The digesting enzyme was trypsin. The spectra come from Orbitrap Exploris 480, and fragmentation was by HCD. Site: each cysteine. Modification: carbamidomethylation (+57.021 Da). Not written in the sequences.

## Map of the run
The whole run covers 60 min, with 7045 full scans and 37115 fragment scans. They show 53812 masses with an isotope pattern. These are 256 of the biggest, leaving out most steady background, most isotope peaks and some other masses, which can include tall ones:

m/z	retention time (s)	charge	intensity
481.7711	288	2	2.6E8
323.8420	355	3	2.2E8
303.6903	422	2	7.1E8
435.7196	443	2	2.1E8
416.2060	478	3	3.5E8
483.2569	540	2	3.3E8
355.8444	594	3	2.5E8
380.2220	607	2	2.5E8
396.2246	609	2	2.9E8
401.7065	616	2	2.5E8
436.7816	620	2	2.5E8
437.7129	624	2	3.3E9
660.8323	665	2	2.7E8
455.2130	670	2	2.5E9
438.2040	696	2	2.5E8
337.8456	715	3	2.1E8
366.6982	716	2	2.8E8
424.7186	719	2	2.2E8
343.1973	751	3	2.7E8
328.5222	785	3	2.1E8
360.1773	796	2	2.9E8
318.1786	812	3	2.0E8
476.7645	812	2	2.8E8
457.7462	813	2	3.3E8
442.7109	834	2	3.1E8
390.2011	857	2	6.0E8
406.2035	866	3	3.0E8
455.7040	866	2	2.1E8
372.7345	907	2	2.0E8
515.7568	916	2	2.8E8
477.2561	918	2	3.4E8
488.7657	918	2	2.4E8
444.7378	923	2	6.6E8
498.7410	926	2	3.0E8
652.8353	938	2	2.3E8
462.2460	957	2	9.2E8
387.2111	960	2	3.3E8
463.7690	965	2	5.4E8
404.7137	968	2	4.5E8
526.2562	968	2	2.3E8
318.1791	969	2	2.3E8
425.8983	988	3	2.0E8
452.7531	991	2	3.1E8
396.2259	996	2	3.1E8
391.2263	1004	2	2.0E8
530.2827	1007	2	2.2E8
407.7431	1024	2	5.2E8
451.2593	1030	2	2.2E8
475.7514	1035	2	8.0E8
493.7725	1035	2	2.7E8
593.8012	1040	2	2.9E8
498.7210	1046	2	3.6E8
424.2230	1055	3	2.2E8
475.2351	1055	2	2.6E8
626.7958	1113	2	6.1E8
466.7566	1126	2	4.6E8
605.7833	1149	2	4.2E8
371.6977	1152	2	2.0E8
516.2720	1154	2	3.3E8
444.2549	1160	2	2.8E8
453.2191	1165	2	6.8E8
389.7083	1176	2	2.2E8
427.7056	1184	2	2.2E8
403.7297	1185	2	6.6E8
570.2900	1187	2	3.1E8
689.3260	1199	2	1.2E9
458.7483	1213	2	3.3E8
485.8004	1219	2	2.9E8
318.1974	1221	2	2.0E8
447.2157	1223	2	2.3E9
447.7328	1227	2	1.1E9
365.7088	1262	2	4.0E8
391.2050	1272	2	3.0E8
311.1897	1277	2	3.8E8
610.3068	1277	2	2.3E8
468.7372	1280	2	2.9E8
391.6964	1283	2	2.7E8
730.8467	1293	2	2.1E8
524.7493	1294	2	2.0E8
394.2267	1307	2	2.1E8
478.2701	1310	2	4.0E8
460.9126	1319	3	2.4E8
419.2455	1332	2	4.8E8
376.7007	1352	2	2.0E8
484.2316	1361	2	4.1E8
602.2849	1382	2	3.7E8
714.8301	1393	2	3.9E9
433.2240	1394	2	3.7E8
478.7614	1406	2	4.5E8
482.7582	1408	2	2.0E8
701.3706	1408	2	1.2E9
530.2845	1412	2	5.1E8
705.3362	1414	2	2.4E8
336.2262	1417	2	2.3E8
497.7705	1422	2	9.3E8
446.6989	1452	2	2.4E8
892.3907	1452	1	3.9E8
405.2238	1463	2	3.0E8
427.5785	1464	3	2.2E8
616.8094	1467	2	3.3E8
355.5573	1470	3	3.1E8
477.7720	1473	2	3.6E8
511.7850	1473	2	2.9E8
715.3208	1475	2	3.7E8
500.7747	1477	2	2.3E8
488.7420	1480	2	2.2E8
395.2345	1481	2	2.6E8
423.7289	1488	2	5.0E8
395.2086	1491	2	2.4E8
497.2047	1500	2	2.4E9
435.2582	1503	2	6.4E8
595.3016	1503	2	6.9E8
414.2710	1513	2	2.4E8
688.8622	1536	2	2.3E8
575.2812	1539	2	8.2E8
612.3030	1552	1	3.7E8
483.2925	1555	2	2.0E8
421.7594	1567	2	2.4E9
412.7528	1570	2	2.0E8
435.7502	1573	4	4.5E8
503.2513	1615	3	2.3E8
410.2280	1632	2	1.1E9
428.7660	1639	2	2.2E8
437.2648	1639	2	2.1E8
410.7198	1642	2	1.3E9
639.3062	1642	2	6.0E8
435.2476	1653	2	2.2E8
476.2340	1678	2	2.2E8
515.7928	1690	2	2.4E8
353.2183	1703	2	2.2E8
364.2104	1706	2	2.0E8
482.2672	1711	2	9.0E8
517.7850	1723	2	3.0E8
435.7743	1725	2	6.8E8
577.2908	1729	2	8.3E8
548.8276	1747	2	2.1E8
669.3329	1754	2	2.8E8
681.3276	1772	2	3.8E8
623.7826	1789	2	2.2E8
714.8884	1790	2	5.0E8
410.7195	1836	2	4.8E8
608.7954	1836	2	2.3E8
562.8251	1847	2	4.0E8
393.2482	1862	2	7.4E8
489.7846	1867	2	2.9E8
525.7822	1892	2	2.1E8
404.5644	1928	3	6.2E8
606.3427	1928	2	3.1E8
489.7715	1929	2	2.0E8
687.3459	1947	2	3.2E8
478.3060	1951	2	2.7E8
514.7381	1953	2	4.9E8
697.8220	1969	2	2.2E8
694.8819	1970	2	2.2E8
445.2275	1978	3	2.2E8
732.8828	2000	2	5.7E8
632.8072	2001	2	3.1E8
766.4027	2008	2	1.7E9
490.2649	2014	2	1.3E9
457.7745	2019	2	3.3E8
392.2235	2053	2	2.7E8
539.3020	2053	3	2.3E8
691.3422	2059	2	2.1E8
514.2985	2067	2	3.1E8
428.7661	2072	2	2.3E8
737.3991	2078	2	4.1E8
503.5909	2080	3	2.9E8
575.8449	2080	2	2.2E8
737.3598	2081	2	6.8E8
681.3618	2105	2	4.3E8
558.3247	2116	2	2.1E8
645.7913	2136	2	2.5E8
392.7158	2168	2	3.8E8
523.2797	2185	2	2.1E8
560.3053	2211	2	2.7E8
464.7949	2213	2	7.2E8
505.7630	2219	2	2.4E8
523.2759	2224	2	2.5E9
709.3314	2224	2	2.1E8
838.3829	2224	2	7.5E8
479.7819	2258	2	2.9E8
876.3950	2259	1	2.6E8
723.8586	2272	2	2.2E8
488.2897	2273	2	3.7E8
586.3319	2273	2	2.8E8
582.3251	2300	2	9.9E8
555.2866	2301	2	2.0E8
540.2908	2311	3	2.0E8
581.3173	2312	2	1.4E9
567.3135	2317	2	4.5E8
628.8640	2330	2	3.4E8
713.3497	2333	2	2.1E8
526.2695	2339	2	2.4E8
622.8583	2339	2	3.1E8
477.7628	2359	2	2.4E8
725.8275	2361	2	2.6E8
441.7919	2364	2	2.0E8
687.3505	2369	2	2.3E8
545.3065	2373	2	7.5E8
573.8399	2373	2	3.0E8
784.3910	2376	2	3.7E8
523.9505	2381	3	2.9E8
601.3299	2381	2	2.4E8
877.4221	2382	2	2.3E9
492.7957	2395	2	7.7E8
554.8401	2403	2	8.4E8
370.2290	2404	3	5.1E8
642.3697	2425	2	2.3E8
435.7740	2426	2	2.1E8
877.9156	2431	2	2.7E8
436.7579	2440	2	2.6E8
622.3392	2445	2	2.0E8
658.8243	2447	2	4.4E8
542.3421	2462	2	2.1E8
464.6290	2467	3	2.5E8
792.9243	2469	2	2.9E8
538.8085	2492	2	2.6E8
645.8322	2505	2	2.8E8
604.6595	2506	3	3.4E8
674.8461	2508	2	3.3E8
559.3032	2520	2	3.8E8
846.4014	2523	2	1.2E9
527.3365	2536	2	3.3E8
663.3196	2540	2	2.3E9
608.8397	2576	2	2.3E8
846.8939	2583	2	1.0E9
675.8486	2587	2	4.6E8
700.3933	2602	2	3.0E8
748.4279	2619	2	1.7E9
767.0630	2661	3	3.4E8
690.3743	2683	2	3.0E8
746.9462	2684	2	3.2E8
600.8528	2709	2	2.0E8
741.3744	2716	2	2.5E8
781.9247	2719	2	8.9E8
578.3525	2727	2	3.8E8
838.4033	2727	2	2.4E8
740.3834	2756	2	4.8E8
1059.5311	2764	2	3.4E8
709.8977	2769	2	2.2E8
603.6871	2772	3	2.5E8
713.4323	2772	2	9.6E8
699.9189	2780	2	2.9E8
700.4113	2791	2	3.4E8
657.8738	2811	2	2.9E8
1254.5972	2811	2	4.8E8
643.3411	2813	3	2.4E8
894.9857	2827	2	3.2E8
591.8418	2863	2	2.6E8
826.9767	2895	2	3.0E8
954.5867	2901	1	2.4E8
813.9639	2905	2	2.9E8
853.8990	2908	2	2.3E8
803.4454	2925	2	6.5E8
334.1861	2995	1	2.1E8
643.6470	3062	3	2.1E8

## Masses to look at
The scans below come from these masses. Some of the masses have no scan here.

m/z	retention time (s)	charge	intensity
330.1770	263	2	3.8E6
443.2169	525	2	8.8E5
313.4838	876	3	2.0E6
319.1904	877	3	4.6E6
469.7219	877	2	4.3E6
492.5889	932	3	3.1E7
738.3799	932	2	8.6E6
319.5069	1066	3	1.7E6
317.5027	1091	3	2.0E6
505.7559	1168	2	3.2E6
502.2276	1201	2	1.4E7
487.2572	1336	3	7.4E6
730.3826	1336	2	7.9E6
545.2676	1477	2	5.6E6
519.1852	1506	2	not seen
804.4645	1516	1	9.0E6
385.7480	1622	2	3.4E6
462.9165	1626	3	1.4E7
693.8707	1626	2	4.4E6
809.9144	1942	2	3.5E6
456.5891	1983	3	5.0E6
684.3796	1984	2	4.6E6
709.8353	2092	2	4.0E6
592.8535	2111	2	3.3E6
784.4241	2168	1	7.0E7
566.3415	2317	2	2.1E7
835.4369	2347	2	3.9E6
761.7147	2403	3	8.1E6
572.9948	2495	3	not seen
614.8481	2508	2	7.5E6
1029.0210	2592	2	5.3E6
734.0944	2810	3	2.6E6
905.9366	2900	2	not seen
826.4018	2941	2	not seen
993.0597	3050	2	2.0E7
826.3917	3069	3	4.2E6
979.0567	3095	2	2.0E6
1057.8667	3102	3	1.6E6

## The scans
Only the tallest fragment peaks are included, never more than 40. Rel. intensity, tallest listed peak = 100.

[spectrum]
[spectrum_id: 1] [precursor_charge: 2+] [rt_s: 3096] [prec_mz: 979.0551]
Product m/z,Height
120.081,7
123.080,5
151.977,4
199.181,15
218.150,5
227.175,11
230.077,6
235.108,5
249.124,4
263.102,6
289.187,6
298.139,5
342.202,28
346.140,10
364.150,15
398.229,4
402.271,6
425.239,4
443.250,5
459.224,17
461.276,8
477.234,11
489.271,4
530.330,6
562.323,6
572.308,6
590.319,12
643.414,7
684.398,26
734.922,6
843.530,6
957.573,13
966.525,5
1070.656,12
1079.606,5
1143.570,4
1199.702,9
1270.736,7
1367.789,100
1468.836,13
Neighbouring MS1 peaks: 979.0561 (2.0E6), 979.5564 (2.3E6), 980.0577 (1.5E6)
Putative peptide: LLDFTPAELNSLLQLAAK
Conf.: 99%
Explained peaks:
120.081	immonium F
199.181	a2
218.150	y2
227.175	b2
235.108	internal-DF-CO
249.124	internal-FT
263.102	internal-DF
289.187	y3
298.139	internal-PAE
342.202	b3
346.140	internal-DFT-H2O
364.150	internal-DFT
402.271	y4
461.276	a4
477.234	internal-LDFT
489.271	b4
530.330	y5
562.323	a5
572.308	b5-H2O
590.319	b5
643.414	y6
684.398	y13²⁺
734.922	y14²⁺
843.530	y8
957.573	y9
1070.656	y10
1199.702	y11
1270.736	y12
1367.789	y13
1468.836	y14

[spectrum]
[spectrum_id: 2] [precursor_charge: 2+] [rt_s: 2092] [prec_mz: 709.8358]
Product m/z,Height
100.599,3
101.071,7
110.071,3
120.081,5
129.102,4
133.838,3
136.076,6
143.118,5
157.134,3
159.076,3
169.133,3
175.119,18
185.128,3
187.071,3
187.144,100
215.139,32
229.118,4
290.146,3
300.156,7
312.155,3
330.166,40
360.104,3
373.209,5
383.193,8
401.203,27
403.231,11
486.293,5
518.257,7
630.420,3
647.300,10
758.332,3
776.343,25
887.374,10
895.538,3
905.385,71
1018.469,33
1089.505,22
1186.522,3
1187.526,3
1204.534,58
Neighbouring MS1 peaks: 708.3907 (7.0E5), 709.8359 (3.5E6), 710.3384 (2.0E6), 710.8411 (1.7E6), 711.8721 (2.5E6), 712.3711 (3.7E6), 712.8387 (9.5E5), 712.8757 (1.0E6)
Putative peptide: TLDAIEEEDLDR
Conf.: 99%
Explained peaks:
157.134	internal-AI-CO
159.076	internal-DA-CO
175.119	y1
185.128	internal-AI
187.071	internal-DA
187.144	a2
215.139	b2
229.118	internal-LD
290.146	y2
300.156	internal-LDA
312.155	b3-H2O
330.166	b3
373.209	a4
383.193	b4-H2O
401.203	b4
403.231	y3
518.257	y4
647.300	y5
758.332	y6-H2O
776.343	y6
887.374	y7-H2O
905.385	y7
1018.469	y8
1089.505	y9
1186.522	y10-H2O
1187.526	y10-H2O 13C
1204.534	y10

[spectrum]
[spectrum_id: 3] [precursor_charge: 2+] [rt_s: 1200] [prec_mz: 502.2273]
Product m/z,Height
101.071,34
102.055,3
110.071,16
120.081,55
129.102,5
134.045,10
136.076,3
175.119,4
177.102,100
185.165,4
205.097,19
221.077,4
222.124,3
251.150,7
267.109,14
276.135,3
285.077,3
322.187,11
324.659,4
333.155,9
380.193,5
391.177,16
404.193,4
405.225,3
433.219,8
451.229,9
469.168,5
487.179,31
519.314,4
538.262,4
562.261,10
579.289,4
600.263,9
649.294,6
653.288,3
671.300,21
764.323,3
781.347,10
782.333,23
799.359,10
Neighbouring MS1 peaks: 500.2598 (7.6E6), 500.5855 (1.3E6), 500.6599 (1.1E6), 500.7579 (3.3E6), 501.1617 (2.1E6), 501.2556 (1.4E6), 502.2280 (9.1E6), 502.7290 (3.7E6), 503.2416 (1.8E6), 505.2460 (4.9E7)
Putative peptide: GFQAIHESD
Conf.: 99%
Explained peaks:
101.071	immonium Q
102.055	immonium E
110.071	immonium H
120.081	immonium F
134.045	y1
177.102	a2
205.097	b2
221.077	y2
251.150	internal-IH
267.109	internal-HE
276.135	internal-FQ
322.187	internal-AIH
333.155	b3
380.193	internal-IHE
391.177	y7-H2O²⁺
404.193	b4
451.229	internal-AIHE
469.168	y4-H2O
487.179	y4
600.263	y5
653.288	y6-H2O
671.300	y6
781.347	y7-H2O
782.333	y7-NH3
799.359	y7

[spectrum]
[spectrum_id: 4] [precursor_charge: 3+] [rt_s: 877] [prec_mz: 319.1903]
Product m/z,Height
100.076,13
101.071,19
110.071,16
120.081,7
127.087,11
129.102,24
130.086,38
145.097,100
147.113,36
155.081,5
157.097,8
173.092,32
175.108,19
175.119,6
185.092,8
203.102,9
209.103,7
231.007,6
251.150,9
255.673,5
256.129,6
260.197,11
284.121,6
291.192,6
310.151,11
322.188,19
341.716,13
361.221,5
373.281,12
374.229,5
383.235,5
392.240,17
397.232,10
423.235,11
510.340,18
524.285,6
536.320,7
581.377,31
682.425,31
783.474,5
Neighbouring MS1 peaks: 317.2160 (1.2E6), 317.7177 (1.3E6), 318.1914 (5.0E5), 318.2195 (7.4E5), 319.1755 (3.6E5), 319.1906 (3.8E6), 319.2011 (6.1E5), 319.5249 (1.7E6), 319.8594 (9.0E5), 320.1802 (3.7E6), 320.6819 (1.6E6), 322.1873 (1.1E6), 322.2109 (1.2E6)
Putative peptide: TATTAHLLK
Conf.: 99%
Explained peaks:
110.071	immonium H
129.102	y1-H2O
130.086	y1-NH3
145.097	a2
147.113	y1
155.081	b2-H2O
173.092	b2
175.108	internal-TT-CO
185.092	internal-TT-H2O
203.102	internal-TT
209.103	internal-AH
251.150	internal-HL
255.673	y4²⁺
256.129	b3-H2O
260.197	y2
291.192	y5²⁺
310.151	internal-TAH
322.188	internal-AHL
341.716	y6²⁺
373.281	y3
383.235	y7-H2O²⁺
392.240	y7²⁺
423.235	internal-TAHL
510.340	y4
581.377	y5
682.425	y6
783.474	y7

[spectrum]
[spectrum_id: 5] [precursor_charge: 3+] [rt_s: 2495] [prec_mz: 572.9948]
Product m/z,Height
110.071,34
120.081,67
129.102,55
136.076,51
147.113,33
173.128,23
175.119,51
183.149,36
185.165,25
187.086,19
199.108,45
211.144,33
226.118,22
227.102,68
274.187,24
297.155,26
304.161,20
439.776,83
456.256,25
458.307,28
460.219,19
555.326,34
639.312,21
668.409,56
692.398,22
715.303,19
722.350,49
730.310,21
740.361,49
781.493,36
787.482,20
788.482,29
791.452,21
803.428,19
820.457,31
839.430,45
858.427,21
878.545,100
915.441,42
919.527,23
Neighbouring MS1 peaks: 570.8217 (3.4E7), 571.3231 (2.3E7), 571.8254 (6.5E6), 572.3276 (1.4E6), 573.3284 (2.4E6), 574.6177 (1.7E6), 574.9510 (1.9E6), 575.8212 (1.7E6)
Putative peptide: KFEYATVPLLVHATK
Conf.: 99%
Explained peaks:
110.071	immonium H
120.081	immonium F
129.102	y1-H2O
136.076	immonium Y
147.113	y1
183.149	internal-PL-CO
211.144	internal-PL
439.776	y8²⁺
456.256	y4
555.326	y5
639.312	b5
668.409	y6
722.350	b6-H2O
740.361	b6
781.493	y7
839.430	b7
878.545	y8

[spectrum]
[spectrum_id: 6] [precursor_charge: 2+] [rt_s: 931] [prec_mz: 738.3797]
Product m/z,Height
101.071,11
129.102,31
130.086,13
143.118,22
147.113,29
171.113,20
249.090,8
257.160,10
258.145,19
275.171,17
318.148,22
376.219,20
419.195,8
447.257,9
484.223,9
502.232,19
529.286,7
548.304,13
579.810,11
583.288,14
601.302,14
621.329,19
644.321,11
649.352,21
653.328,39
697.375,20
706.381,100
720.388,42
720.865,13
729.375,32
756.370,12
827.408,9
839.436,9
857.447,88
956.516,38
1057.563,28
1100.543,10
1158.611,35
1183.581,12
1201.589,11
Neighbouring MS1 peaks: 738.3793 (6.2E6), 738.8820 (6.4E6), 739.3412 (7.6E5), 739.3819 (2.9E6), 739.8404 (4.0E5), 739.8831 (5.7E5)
Putative peptide: GLM[Oxidation]TTVHATTATQK
Conf.: 99%
Explained peaks:
101.071	immonium Q
129.102	y1-H2O
130.086	y1-NH3
143.118	a2
147.113	y1
171.113	b2
249.090	internal-M[Oxidation]T
257.160	y2-H2O
258.145	y2-NH3
275.171	y2
318.148	b3
376.219	y3
419.195	b4
447.257	y4
502.232	b5-H2O
529.286	y10²⁺
548.304	y5
579.810	y11²⁺
601.302	b12²⁺
621.329	y12-CH4SO²⁺
644.321	y12-H2O²⁺
649.352	y6
653.328	y12²⁺
706.381	p-CH4SO²⁺
720.388	y7
729.375	p-H2O²⁺
756.370	b7
827.408	b8
839.436	y8-H2O
857.447	y8
956.516	y9
1057.563	y10
1100.543	b11
1158.611	y11
1183.581	b12-H2O
1201.589	b12

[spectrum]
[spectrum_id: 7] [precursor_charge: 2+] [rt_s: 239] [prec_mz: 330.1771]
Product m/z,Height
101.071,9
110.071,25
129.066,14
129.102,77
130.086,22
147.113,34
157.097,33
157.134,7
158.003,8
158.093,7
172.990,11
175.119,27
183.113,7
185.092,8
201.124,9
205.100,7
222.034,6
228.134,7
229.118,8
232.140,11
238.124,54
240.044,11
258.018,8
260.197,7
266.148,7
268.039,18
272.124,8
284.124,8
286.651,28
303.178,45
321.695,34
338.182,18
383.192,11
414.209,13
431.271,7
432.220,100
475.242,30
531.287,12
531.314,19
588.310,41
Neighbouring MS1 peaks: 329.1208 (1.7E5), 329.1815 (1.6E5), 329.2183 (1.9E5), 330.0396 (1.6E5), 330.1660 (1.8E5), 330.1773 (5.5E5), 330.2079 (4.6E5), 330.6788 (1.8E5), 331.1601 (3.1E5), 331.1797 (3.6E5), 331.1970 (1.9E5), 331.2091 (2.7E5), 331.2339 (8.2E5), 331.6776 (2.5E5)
Putative peptide: AGVEAGR
Conf.: 99%
Explained peaks:
101.071	a2
129.066	b2
158.093	y1-NH3
175.119	y1
228.134	b3
232.140	y2
266.148	y5²⁺
303.178	y3
414.209	y4-H2O
432.220	y4
531.287	y5
588.310	y6

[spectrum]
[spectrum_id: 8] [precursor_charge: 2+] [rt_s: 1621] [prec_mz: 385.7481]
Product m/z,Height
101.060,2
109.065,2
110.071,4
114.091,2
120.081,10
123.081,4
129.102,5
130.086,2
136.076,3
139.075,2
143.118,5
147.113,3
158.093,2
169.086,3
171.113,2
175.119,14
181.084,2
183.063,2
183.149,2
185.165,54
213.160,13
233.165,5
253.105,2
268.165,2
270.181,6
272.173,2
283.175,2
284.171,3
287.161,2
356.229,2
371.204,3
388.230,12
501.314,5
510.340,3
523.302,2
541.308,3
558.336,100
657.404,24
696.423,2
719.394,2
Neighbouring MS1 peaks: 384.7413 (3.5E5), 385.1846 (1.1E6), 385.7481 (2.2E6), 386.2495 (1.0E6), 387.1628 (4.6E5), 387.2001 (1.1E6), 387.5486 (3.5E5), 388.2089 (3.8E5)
Putative peptide: IVGLGGVR
Conf.: 90%
Explained peaks:
143.118	internal-GL-CO
158.093	y1-NH3
171.113	internal-GL
175.119	y1
185.165	a2
213.160	b2
270.181	b3
371.204	y4-NH3
388.230	y4
501.314	y5
541.308	y6-NH3
558.336	y6
657.404	y7

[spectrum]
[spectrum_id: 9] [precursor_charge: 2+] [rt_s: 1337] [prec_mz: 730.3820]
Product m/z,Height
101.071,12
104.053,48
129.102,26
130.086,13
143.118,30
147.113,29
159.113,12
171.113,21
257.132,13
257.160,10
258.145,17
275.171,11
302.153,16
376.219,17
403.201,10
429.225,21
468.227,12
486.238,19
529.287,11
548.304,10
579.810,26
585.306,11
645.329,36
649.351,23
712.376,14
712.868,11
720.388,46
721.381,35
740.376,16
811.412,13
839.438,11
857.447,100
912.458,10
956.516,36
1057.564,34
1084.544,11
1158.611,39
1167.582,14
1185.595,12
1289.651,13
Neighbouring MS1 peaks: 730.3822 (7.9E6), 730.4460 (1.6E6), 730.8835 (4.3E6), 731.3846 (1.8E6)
Against scan 6, this peptide measures about 16.00 Da lighter. Recurring here: that scan's y6, y7, y8, y9, y10, y10²⁺, y11 and y11²⁺. Shifted by that mass: scan 6's b3 to 302.153, b4 to 403.201, b7 to 740.376, b8 to 811.412, b11 to 1084.544.
Putative peptide: GLMTTVHATTATQK
Conf.: 99%
Explained peaks:
101.071	immonium Q
104.053	immonium M
129.102	y1-H2O
130.086	y1-NH3
143.118	a2
147.113	y1
171.113	b2
257.160	y2-H2O
258.145	y2-NH3
275.171	y2
302.153	b3
376.219	y3
403.201	b4
429.225	y8²⁺
486.238	b5-H2O
529.287	y10²⁺
548.304	y5
579.810	y11²⁺
585.306	b6-H2O
645.329	y12²⁺
649.351	y6
712.376	a7
720.388	y7
721.381	p-H2O²⁺
740.376	b7
811.412	b8
839.438	y8-H2O
857.447	y8
912.458	b9
956.516	y9
1057.564	y10
1084.544	b11
1158.611	y11
1167.582	b12-H2O
1185.595	b12
1289.651	y12

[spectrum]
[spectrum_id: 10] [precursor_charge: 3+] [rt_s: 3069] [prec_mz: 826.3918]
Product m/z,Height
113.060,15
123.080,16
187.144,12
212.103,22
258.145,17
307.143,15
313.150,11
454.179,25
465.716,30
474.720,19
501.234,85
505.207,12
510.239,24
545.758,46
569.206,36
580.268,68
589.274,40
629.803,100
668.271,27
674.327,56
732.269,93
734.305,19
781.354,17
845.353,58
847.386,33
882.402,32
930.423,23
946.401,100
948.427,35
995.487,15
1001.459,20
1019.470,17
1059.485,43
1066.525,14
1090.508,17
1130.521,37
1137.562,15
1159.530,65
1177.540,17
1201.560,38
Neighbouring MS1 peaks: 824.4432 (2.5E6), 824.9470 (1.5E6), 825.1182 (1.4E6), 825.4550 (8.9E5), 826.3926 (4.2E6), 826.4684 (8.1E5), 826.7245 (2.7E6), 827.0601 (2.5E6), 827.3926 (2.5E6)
Putative peptide: TGVEM[Oxidation]EALTAASVAALTIYDM[Oxidation]CK
Conf.: 99%
Explained peaks:
258.145	b3
307.143	y2
454.179	y3
505.207	y4-CH4SO
569.206	y4
668.271	y5-CH4SO
732.269	y5
734.305	b7
781.354	y6-CH4SO
845.353	y6
847.386	b8
882.402	y7-CH4SO
930.423	b9-H2O
946.401	y7
948.427	b9
995.487	y8-CH4SO
1001.459	b10-H2O
1019.470	b10
1059.485	y8
1066.525	y9-CH4SO
1090.508	b11
1130.521	y9
1137.562	y10-CH4SO
1159.530	b12-H2O
1177.540	b12
1201.560	y10

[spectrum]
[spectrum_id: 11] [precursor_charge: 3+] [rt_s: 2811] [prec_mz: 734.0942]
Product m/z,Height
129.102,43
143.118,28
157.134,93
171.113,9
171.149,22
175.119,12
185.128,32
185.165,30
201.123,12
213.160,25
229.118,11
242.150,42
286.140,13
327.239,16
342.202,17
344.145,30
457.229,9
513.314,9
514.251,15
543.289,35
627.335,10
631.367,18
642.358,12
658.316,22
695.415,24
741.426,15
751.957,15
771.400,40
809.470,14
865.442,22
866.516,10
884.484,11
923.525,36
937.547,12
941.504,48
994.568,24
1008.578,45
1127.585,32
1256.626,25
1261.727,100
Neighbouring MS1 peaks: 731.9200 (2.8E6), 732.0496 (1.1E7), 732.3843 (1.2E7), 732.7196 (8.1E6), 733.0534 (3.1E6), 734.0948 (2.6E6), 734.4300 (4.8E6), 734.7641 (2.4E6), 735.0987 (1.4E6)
Putative peptide: unidentified

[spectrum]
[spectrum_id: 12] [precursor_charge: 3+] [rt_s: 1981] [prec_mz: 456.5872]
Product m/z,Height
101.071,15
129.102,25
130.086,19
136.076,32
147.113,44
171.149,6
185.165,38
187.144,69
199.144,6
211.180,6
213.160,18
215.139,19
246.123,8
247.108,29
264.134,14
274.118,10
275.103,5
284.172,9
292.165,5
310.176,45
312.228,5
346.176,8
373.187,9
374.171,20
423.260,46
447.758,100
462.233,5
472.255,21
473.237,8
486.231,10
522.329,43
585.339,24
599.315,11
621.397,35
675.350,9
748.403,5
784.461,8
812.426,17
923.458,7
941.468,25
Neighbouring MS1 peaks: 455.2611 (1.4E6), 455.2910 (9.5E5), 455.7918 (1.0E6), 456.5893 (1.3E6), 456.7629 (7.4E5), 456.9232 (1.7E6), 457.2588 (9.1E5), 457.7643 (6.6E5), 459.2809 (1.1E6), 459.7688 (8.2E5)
Putative peptide: TIVIEGGVISDHK
Conf.: 99%
Explained peaks:
129.102	y1-H2O
130.086	y1-NH3
147.113	y1
187.144	a2
215.139	b2
284.172	y2
462.233	y9-H2O²⁺
486.231	y4
599.315	y5
812.426	y8
923.458	y9-H2O
941.468	y9

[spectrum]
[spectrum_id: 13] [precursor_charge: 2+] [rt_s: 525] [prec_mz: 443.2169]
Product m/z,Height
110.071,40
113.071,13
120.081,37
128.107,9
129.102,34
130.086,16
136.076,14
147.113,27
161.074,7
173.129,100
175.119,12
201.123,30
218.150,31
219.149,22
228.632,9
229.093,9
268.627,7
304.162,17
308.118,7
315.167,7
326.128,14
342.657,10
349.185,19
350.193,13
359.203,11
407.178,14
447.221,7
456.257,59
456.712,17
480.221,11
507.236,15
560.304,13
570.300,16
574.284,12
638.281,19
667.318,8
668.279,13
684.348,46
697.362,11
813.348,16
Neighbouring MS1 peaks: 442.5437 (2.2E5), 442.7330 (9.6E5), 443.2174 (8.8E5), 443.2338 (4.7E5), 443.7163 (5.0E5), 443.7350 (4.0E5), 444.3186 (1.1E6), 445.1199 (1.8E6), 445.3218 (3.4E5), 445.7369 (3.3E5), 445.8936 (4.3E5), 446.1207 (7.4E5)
Putative peptide: GMHLNDAK
Conf.: 99%
Explained peaks:
110.071	immonium H
129.102	y1-H2O
130.086	y1-NH3
147.113	y1
161.074	a2
201.123	y2-NH3
218.150	y2
308.118	b3-H2O
315.167	y3-H2O
326.128	b3
349.185	y6²⁺
447.221	y4
480.221	internal-HLND
560.304	y5
668.279	b6
697.362	y6

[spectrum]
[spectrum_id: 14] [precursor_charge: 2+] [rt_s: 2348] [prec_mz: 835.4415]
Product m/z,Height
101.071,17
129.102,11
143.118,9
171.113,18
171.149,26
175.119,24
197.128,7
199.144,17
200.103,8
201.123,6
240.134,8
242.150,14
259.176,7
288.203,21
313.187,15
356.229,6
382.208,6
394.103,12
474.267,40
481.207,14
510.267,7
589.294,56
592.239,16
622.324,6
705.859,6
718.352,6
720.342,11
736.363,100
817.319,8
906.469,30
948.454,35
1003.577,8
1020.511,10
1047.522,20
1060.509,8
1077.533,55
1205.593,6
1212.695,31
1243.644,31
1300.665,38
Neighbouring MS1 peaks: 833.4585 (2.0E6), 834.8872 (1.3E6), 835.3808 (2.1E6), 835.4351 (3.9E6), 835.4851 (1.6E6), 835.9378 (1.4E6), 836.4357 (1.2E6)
Putative peptide: VAAQGPVVIDNSSAWR
Conf.: 90%
Explained peaks:
101.071	immonium Q
143.118	a2
171.113	b2
175.119	y1
242.150	b3
382.208	internal-QGPV
622.324	y11²⁺
705.859	y13-H2O²⁺
720.342	y6
948.454	y8
1047.522	y9
1243.644	y11
1300.665	y12

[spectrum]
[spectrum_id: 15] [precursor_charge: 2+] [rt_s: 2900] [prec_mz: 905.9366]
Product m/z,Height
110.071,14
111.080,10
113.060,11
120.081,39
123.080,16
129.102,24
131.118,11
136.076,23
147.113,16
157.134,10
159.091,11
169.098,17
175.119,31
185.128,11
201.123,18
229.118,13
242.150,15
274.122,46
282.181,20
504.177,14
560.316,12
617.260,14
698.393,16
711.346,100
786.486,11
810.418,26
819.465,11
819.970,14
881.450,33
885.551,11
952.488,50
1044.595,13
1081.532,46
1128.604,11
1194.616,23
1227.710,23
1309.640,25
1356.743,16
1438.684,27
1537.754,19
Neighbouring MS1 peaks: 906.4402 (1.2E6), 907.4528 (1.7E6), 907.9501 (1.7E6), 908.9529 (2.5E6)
Putative peptide: ICVEDLEAAVPFYER
Conf.: 99%
Explained peaks:
120.081	immonium F
136.076	immonium Y
175.119	y1
201.123	internal-VE-CO
229.118	internal-VE
242.150	internal-AAV
274.122	b2
504.177	internal-CVED
617.260	b5
711.346	y5
810.418	y6
881.450	y7
952.488	y8
1081.532	y9
1194.616	y10
1309.640	y11
1438.684	y12
1537.754	y13

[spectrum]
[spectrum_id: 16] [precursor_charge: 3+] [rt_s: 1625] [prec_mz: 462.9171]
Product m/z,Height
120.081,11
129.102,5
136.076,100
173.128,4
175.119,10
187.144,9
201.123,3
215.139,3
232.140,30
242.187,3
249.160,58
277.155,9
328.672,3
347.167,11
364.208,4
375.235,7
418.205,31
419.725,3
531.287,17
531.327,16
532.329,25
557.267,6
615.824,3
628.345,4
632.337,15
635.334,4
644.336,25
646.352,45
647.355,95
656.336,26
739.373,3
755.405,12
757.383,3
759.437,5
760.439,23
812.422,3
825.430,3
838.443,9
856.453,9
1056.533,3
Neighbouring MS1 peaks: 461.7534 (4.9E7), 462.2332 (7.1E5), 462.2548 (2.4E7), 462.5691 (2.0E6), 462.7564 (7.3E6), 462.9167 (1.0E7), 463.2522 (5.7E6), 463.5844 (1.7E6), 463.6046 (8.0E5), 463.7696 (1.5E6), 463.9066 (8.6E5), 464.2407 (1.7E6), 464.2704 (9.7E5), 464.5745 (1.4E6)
Putative peptide: VGDRVEVTLADGR
Conf.: 99%
Explained peaks:
129.102	a2
175.119	y1
232.140	y2
328.672	b6²⁺
347.167	y3
418.205	y4
419.725	b8-H2O²⁺
531.287	y5
615.824	y11²⁺
628.345	a6
632.337	y6
635.334	y12-H2O²⁺
644.336	y12²⁺
656.336	b6
755.405	b7
838.443	b8-H2O
856.453	b8
Apparently also in the isolation window: YLDGVTVR/2 at m/z 461.75, with b2 277.155, y3 375.235, y5 531.327, y6 646.352, y7 759.437

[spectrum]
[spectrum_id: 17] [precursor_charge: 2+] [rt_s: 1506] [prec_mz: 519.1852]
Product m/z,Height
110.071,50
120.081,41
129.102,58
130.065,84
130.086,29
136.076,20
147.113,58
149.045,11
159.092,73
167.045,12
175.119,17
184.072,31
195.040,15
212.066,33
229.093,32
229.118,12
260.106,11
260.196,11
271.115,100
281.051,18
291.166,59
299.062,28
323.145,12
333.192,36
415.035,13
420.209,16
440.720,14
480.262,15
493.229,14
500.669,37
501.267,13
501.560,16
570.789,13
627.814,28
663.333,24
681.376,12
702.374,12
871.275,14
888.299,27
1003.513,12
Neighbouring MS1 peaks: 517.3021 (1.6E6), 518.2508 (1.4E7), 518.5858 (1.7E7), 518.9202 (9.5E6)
Putative peptide: no peptide assigned

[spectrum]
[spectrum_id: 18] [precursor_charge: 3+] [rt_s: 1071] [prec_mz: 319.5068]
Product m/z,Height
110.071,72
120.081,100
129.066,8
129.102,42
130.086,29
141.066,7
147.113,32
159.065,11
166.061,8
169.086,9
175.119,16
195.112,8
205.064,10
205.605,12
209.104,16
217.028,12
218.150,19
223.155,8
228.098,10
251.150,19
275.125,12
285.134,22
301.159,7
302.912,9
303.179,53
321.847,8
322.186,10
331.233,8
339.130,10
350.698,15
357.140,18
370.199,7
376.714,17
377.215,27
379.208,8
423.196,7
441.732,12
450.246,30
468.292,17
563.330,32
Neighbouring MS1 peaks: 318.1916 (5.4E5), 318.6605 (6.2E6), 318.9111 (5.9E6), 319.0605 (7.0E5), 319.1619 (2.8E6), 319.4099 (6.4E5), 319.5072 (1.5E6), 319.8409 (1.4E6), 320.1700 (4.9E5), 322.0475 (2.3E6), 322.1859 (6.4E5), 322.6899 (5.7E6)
Putative peptide: GQAHLFGAR
Conf.: 99%
Explained peaks:
110.071	immonium H
120.081	immonium F
129.066	internal-GA
175.119	y1
209.104	internal-AH
223.155	internal-HL-CO
251.150	internal-HL
303.179	y3
322.186	internal-AHL
350.698	y6²⁺
441.732	y8-NH3²⁺
450.246	y4
563.330	y5

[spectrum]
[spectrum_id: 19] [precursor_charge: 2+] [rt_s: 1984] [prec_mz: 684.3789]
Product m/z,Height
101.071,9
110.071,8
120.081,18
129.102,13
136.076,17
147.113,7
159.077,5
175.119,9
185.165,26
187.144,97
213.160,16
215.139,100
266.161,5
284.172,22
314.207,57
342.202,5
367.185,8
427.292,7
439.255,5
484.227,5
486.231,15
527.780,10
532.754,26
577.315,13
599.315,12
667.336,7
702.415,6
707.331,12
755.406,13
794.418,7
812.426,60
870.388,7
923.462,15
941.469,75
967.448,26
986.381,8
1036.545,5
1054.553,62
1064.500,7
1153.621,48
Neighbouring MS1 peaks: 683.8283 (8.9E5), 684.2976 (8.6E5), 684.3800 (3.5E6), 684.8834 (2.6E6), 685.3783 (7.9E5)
Same neutral mass as scan 12, at another charge and at about the same time. Shared peaks include scan 12's b2, y1, y2, y4, y5, y8 and y9.
Putative peptide: TIVIEGGVISDHK
Conf.: 99%
Explained peaks:
110.071	immonium H
129.102	y1-H2O
147.113	y1
185.165	internal-IV-CO
187.144	a2
213.160	internal-IV
215.139	b2
266.161	y2-H2O
284.172	y2
314.207	b3
342.202	internal-VIE
427.292	b4
486.231	y4
527.780	y10²⁺
577.315	y11²⁺
599.315	y5
755.406	y7
794.418	y8-H2O
812.426	y8
923.462	y9-H2O
941.469	y9
1036.545	y10-H2O
1054.553	y10
1153.621	y11

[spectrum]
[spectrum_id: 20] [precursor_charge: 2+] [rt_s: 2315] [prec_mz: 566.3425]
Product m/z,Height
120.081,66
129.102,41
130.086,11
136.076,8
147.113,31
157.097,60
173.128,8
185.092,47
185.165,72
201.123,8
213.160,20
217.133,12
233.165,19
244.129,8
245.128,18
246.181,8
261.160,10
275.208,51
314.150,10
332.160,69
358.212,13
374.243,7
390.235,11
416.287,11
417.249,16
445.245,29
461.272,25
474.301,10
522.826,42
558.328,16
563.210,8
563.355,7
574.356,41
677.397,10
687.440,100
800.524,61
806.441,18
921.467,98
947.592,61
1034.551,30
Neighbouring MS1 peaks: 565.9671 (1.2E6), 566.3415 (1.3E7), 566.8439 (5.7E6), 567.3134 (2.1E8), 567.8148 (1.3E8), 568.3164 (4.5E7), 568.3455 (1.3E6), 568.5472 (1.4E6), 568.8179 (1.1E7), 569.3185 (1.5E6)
Putative peptide: SPFILLADKK
Conf.: 99%
Explained peaks:
120.081	immonium F
129.102	y1-H2O
130.086	y1-NH3
147.113	y1
157.097	a2
185.092	b2
217.133	internal-PF-CO
233.165	internal-FI-CO
244.129	internal-DK
245.128	internal-PF
261.160	internal-FI
275.208	y2
314.150	b3-H2O
332.160	b3
358.212	internal-PFI
374.243	internal-FIL
390.235	y3
417.249	a4
445.245	b4
461.272	y4
474.301	y8²⁺
522.826	y9²⁺
558.328	b5
574.356	y5
687.440	y6
800.524	y7
947.592	y8

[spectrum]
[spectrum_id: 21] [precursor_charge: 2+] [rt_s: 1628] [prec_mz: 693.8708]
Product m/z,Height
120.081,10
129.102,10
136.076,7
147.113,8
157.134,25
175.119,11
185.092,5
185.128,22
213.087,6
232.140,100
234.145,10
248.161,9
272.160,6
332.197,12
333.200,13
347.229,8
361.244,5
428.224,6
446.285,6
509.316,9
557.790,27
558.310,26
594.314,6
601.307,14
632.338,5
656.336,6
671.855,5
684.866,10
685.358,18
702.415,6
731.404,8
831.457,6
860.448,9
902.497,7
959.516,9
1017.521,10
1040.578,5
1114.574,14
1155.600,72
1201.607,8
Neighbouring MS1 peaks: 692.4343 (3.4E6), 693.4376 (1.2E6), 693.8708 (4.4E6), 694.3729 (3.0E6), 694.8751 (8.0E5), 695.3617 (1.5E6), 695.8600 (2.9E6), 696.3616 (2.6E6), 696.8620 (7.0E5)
The same neutral mass as scan 16, at another charge and at about the same time. Shared peaks include scan 16's b6, y1, y2 and y6.
Putative peptide: VGDRVEVTLADGR
Conf.: 99%
Explained peaks:
129.102	a2
157.134	internal-LA-CO
175.119	y1
185.128	internal-LA
232.140	y2
428.224	b4
558.310	y10²⁺
632.338	y6
656.336	b6
684.866	p-H2O²⁺
685.358	p-NH3²⁺
731.404	y7
860.448	y8
959.516	y9
1040.578	b10
1155.600	b11

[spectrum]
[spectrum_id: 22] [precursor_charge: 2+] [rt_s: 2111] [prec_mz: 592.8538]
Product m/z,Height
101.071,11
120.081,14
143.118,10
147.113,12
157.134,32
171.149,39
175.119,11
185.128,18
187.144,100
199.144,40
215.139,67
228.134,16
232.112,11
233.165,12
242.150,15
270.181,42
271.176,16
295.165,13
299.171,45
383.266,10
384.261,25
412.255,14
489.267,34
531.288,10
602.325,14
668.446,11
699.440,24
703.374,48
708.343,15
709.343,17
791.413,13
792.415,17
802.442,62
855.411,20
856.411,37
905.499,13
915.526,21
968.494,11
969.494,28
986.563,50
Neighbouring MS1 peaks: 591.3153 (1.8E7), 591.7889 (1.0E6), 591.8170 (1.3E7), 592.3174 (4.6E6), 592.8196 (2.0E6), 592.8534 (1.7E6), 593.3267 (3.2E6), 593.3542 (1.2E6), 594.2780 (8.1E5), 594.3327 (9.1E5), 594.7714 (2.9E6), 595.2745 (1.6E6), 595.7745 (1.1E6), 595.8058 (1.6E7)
Putative peptide: VVAIVTAVQER
Conf.: 99%
Explained peaks:
101.071	immonium Q
171.149	a2
175.119	y1
199.144	b2
270.181	b3
299.171	internal-AVQ
383.266	b4
531.288	y4
602.325	y5
703.374	y6
802.442	y7
915.526	y8
986.563	y9

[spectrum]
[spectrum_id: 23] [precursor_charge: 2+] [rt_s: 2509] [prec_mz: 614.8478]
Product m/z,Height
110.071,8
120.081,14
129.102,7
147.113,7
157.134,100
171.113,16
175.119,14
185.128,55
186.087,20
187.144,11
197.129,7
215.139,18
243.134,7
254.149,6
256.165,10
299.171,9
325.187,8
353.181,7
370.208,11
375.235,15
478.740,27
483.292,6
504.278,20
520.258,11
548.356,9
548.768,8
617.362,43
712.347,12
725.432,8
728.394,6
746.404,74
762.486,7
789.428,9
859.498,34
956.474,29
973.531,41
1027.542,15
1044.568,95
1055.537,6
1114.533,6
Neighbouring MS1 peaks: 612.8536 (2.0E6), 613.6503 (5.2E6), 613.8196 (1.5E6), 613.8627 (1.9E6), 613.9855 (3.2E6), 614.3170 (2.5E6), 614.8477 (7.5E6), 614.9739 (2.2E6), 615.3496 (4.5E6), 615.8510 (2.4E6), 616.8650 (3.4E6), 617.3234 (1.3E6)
Putative peptide: AIANLEIESLR
Conf.: 99%
Explained peaks:
157.134	a2
175.119	y1
185.128	b2
186.087	internal-AN
215.139	internal-LE-CO
243.134	internal-LE
256.165	b3
299.171	internal-IAN
353.181	b4-NH3
370.208	b4
375.235	y3
483.292	b5
504.278	y4
617.362	y5
728.394	y6-H2O
746.404	y6
973.531	y8
1027.542	y9-NH3
1044.568	y9

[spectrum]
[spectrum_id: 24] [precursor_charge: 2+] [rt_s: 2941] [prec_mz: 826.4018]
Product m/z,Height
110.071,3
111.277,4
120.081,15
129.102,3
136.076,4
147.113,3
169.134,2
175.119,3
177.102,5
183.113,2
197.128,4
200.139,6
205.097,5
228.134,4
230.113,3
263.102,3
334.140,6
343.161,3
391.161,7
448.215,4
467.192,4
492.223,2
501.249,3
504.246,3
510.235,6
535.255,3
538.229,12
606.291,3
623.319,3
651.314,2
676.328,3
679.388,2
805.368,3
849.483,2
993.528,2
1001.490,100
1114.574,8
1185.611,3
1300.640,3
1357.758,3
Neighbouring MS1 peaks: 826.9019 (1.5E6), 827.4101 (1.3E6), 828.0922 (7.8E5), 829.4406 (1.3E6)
Putative peptide: GFFDAIPVEIDESGR
Conf.: 99%
Explained peaks:
120.081	immonium F
169.134	internal-PV-CO
175.119	y1
177.102	a2
197.128	internal-PV
205.097	b2
263.102	internal-FD
334.140	internal-FDA
448.215	y4
467.192	b4
501.249	y9²⁺
510.235	a5
538.229	b5
623.319	a6
651.314	b6
676.328	y6
805.368	y7
1001.490	y9
1114.574	y10
1185.611	y11
1300.640	y12

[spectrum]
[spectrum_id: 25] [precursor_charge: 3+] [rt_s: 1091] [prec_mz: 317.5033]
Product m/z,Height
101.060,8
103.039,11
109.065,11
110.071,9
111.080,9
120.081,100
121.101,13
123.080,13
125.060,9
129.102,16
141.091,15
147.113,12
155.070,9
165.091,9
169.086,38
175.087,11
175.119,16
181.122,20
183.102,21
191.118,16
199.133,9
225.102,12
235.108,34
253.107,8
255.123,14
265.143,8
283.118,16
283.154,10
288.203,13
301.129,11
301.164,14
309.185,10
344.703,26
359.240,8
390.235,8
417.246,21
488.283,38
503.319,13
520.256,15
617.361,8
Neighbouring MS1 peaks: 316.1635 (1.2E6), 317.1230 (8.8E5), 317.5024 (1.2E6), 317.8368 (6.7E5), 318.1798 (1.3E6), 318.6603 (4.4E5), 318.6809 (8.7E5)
Putative peptide: DFANLKDK
Conf.: 99%
Explained peaks:
120.081	immonium F
129.102	y1-H2O
147.113	y1
235.108	a2
309.185	y5²⁺
344.703	y6²⁺
390.235	y3
503.319	y4
617.361	y5

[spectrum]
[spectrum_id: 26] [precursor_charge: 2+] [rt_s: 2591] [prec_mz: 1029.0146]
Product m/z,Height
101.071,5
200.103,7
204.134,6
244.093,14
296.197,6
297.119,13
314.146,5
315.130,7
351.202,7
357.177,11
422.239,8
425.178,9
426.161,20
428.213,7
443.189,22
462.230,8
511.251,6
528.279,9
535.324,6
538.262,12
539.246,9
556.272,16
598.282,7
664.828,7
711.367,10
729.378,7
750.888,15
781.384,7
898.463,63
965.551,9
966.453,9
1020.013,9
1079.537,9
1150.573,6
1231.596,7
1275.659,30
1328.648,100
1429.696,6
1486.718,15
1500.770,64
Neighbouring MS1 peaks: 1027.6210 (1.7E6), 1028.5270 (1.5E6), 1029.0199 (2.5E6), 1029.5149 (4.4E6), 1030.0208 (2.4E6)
Putative peptide: ISLEQGTPGFEPPLEGETR
Conf.: 90%
Explained peaks:
101.071	immonium Q
296.197	b3-H2O
297.119	internal-EQG-H2O
315.130	internal-EQG
428.213	internal-LEQG
462.230	y4
664.828	y12²⁺
711.367	b7-H2O
729.378	b7
898.463	y8
1020.013	p-H2O²⁺
1231.596	y11
1328.648	y12
1429.696	y13
1486.718	y14
Apparently also in the isolation window: QANELPGAPSQEEAVIAFGK/2 at m/z 1028.52, with b2 200.103, y2 204.134, b3 314.146, y3 351.202, y4 422.239, b4 443.189, y5 535.324, b5 556.272, b8 781.384, y12 1275.659, y15 1500.770

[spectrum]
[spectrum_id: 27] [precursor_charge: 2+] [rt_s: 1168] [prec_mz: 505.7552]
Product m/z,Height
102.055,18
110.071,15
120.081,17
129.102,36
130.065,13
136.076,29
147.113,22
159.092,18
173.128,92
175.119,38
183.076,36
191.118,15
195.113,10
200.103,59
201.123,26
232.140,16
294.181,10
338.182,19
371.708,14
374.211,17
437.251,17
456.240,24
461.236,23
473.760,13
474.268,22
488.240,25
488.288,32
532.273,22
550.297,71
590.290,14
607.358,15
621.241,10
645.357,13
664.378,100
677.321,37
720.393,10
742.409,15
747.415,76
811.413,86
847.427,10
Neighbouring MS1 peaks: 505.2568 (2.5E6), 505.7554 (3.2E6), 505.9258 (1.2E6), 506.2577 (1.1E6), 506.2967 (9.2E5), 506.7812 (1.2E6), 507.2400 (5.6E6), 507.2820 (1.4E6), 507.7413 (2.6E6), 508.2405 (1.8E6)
Putative peptide: AQM[Oxidation]GGLVYR
Conf.: 90%
Explained peaks:
136.076	immonium Y
175.119	y1
183.076	b2-NH3
200.103	b2
338.182	y2
437.251	y3
473.760	p-CH4SO²⁺
607.358	y5
664.378	y6
747.415	y7-CH4SO
811.413	y7

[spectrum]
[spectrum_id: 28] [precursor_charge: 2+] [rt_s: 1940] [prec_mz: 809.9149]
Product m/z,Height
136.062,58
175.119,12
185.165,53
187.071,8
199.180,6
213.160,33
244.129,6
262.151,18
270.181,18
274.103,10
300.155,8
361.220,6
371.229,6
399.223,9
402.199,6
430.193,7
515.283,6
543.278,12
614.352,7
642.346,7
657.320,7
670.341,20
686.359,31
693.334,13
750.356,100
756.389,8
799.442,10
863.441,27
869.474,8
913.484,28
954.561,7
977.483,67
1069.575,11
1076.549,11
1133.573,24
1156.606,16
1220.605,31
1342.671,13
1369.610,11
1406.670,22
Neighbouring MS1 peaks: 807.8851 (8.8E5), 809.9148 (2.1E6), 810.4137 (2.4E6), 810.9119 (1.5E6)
Putative peptide: VLGESGVNIGGM[Oxidation]QVSR
Conf.: 99%
Explained peaks:
175.119	y1
185.165	a2
187.071	internal-GE
213.160	b2
244.129	internal-SGV
262.151	y2
270.181	b3
274.103	internal-GES
300.155	internal-LGE
361.220	y3
371.229	a4
399.223	b4
515.283	a6
543.278	b6
614.352	a7
642.346	b7
686.359	y7-CH4SO
693.334	y6
750.356	y7
756.389	b8
799.442	y8-CH4SO
863.441	y8
869.474	b9
913.484	y9-CH4SO
977.483	y9
1069.575	y11-CH4SO
1076.549	y10
1133.573	y11
1156.606	y12-CH4SO
1220.605	y12
1342.671	y14-CH4SO
1406.670	y14

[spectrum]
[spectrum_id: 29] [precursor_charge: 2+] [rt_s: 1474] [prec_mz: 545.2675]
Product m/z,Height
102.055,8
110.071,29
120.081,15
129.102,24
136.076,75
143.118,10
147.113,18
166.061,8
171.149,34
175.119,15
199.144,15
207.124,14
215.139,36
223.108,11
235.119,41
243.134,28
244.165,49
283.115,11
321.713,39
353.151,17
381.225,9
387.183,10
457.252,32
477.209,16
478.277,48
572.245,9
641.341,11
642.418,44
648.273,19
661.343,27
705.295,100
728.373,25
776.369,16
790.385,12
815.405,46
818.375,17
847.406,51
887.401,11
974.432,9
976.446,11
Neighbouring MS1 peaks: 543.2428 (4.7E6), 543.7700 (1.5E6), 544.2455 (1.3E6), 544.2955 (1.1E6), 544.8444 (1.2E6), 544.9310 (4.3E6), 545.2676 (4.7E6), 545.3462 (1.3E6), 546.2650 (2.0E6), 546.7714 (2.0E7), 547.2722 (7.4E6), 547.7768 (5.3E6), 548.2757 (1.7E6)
Putative peptide: LEADGFPQGR
Conf.: 99%
Explained peaks:
102.055	immonium E
120.081	immonium F
175.119	y1
215.139	a2
243.134	b2
457.252	y4
661.343	y6
776.369	y7
847.406	y8
976.446	y9

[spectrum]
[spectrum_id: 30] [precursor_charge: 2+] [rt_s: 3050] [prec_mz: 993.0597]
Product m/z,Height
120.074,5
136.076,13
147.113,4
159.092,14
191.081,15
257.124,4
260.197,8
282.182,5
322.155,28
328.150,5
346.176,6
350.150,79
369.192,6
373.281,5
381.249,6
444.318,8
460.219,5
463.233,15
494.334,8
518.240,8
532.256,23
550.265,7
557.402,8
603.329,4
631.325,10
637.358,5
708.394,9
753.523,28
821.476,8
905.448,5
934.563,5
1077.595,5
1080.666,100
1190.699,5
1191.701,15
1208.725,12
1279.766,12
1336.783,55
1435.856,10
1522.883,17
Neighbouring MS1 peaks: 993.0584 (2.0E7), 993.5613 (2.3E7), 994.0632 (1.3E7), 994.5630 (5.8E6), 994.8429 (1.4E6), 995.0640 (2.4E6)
Putative peptide: YWLSVGAQPTEPVLAILK
Conf.: 99%
Explained peaks:
136.076	immonium Y
147.113	y1
159.092	immonium W
257.124	internal-GAQ
260.197	y2
322.155	a2
328.150	internal-PTE
350.150	b2
373.281	y3
381.249	internal-PVLA
444.318	y4
463.233	b3
494.334	internal-PVLAI
532.256	b4-H2O
550.265	b4
557.402	y5
631.325	b5-H2O
637.358	internal-PTEPVL
753.523	y7
905.448	b8
1080.666	y10
1191.701	y11-NH3
1208.725	y11
1279.766	y12
1336.783	y13
1435.856	y14
1522.883	y15

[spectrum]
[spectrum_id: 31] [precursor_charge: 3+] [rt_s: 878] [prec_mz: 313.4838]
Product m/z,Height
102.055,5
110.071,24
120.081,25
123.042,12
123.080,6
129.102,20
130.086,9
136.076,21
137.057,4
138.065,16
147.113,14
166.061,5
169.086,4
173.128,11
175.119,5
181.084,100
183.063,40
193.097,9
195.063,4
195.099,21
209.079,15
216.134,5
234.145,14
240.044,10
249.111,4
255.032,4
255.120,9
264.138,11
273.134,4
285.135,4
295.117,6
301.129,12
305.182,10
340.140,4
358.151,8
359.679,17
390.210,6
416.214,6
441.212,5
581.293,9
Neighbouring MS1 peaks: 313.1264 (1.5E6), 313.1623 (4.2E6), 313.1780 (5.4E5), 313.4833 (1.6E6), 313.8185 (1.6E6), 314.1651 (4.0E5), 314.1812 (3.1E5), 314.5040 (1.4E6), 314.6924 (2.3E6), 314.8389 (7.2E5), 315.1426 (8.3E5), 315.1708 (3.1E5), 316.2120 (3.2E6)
Putative peptide: GYHFEASK
Conf.: 99%
Explained peaks:
102.055	immonium E
110.071	immonium H
120.081	immonium F
129.102	y1-H2O
130.086	y1-NH3
136.076	immonium Y
147.113	y1
193.097	a2
216.134	y2-H2O
234.145	y2
305.182	y3
340.140	b3-H2O
358.151	b3
359.679	y6²⁺
416.214	y4-H2O
441.212	y7²⁺
581.293	y5

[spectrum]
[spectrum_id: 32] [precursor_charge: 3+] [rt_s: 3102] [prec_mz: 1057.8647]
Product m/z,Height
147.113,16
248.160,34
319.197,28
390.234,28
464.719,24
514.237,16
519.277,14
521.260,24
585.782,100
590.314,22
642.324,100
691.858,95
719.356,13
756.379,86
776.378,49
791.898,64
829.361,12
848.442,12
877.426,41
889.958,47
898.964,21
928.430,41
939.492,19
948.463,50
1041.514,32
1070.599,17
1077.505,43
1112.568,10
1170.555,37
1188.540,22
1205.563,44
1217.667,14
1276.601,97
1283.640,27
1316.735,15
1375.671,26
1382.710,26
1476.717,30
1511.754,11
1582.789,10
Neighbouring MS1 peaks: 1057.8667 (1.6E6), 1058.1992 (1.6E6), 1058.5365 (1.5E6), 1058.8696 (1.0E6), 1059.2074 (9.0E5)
Putative peptide: RGDNAPM[Oxidation]AVIELVEALTVAQEATGEAEAATK
Conf.: 99%
Explained peaks:
147.113	y1
248.160	y2
319.197	y3
390.234	y4
464.719	b9²⁺
514.237	b5
519.277	y5
521.260	b10²⁺
585.782	b11²⁺
590.314	y6
642.324	b12²⁺
691.858	b13²⁺
719.356	y7
756.379	b14²⁺
776.378	y8
791.898	b15²⁺
829.361	b8
848.442	b16²⁺
877.426	y9
889.958	b17-H2O²⁺
898.964	b17²⁺
928.430	b9
939.492	b18-H2O²⁺
948.463	y10
1041.514	b10
1077.505	y11
1112.568	b21²⁺
1170.555	b11
1188.540	y12-NH3
1205.563	y12
1276.601	y13
1283.640	b12
1375.671	y14
1382.710	b13
1476.717	y15
1511.754	b14
1582.789	b15

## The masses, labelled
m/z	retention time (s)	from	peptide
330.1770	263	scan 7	AGVEAGR
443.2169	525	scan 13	GMHLNDAK
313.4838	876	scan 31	GYHFEASK
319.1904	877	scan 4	TATTAHLLK
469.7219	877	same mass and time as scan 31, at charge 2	GYHFEASK
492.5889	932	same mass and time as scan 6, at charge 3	GLM[Oxidation]TTVHATTATQK
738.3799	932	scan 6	GLM[Oxidation]TTVHATTATQK
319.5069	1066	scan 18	GQAHLFGAR
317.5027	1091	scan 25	DFANLKDK
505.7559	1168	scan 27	AQM[Oxidation]GGLVYR
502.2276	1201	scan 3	GFQAIHESD
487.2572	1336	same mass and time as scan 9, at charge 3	GLMTTVHATTATQK
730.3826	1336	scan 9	GLMTTVHATTATQK
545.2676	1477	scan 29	LEADGFPQGR
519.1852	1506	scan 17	unlabelled
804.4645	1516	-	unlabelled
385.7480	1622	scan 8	IVGLGGVR
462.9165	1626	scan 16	VGDRVEVTLADGR
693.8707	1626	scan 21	VGDRVEVTLADGR
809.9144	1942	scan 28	VLGESGVNIGGM[Oxidation]QVSR
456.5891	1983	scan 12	TIVIEGGVISDHK
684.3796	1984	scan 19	TIVIEGGVISDHK
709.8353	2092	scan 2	TLDAIEEEDLDR
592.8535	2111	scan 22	VVAIVTAVQER
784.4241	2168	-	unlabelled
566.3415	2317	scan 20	SPFILLADKK
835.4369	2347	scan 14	VAAQGPVVIDNSSAWR
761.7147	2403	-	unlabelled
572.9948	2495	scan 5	KFEYATVPLLVHATK
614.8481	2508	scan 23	AIANLEIESLR
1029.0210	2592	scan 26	ISLEQGTPGFEPPLEGETR
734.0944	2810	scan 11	unlabelled
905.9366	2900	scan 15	ICVEDLEAAVPFYER
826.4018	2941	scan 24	GFFDAIPVEIDESGR
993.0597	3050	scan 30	YWLSVGAQPTEPVLAILK
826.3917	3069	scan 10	TGVEM[Oxidation]EALTAASVAALTIYDM[Oxidation]CK
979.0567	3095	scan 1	LLDFTPAELNSLLQLAAK
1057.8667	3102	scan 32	RGDNAPM[Oxidation]AVIELVEALTVAQEATGEAEAATK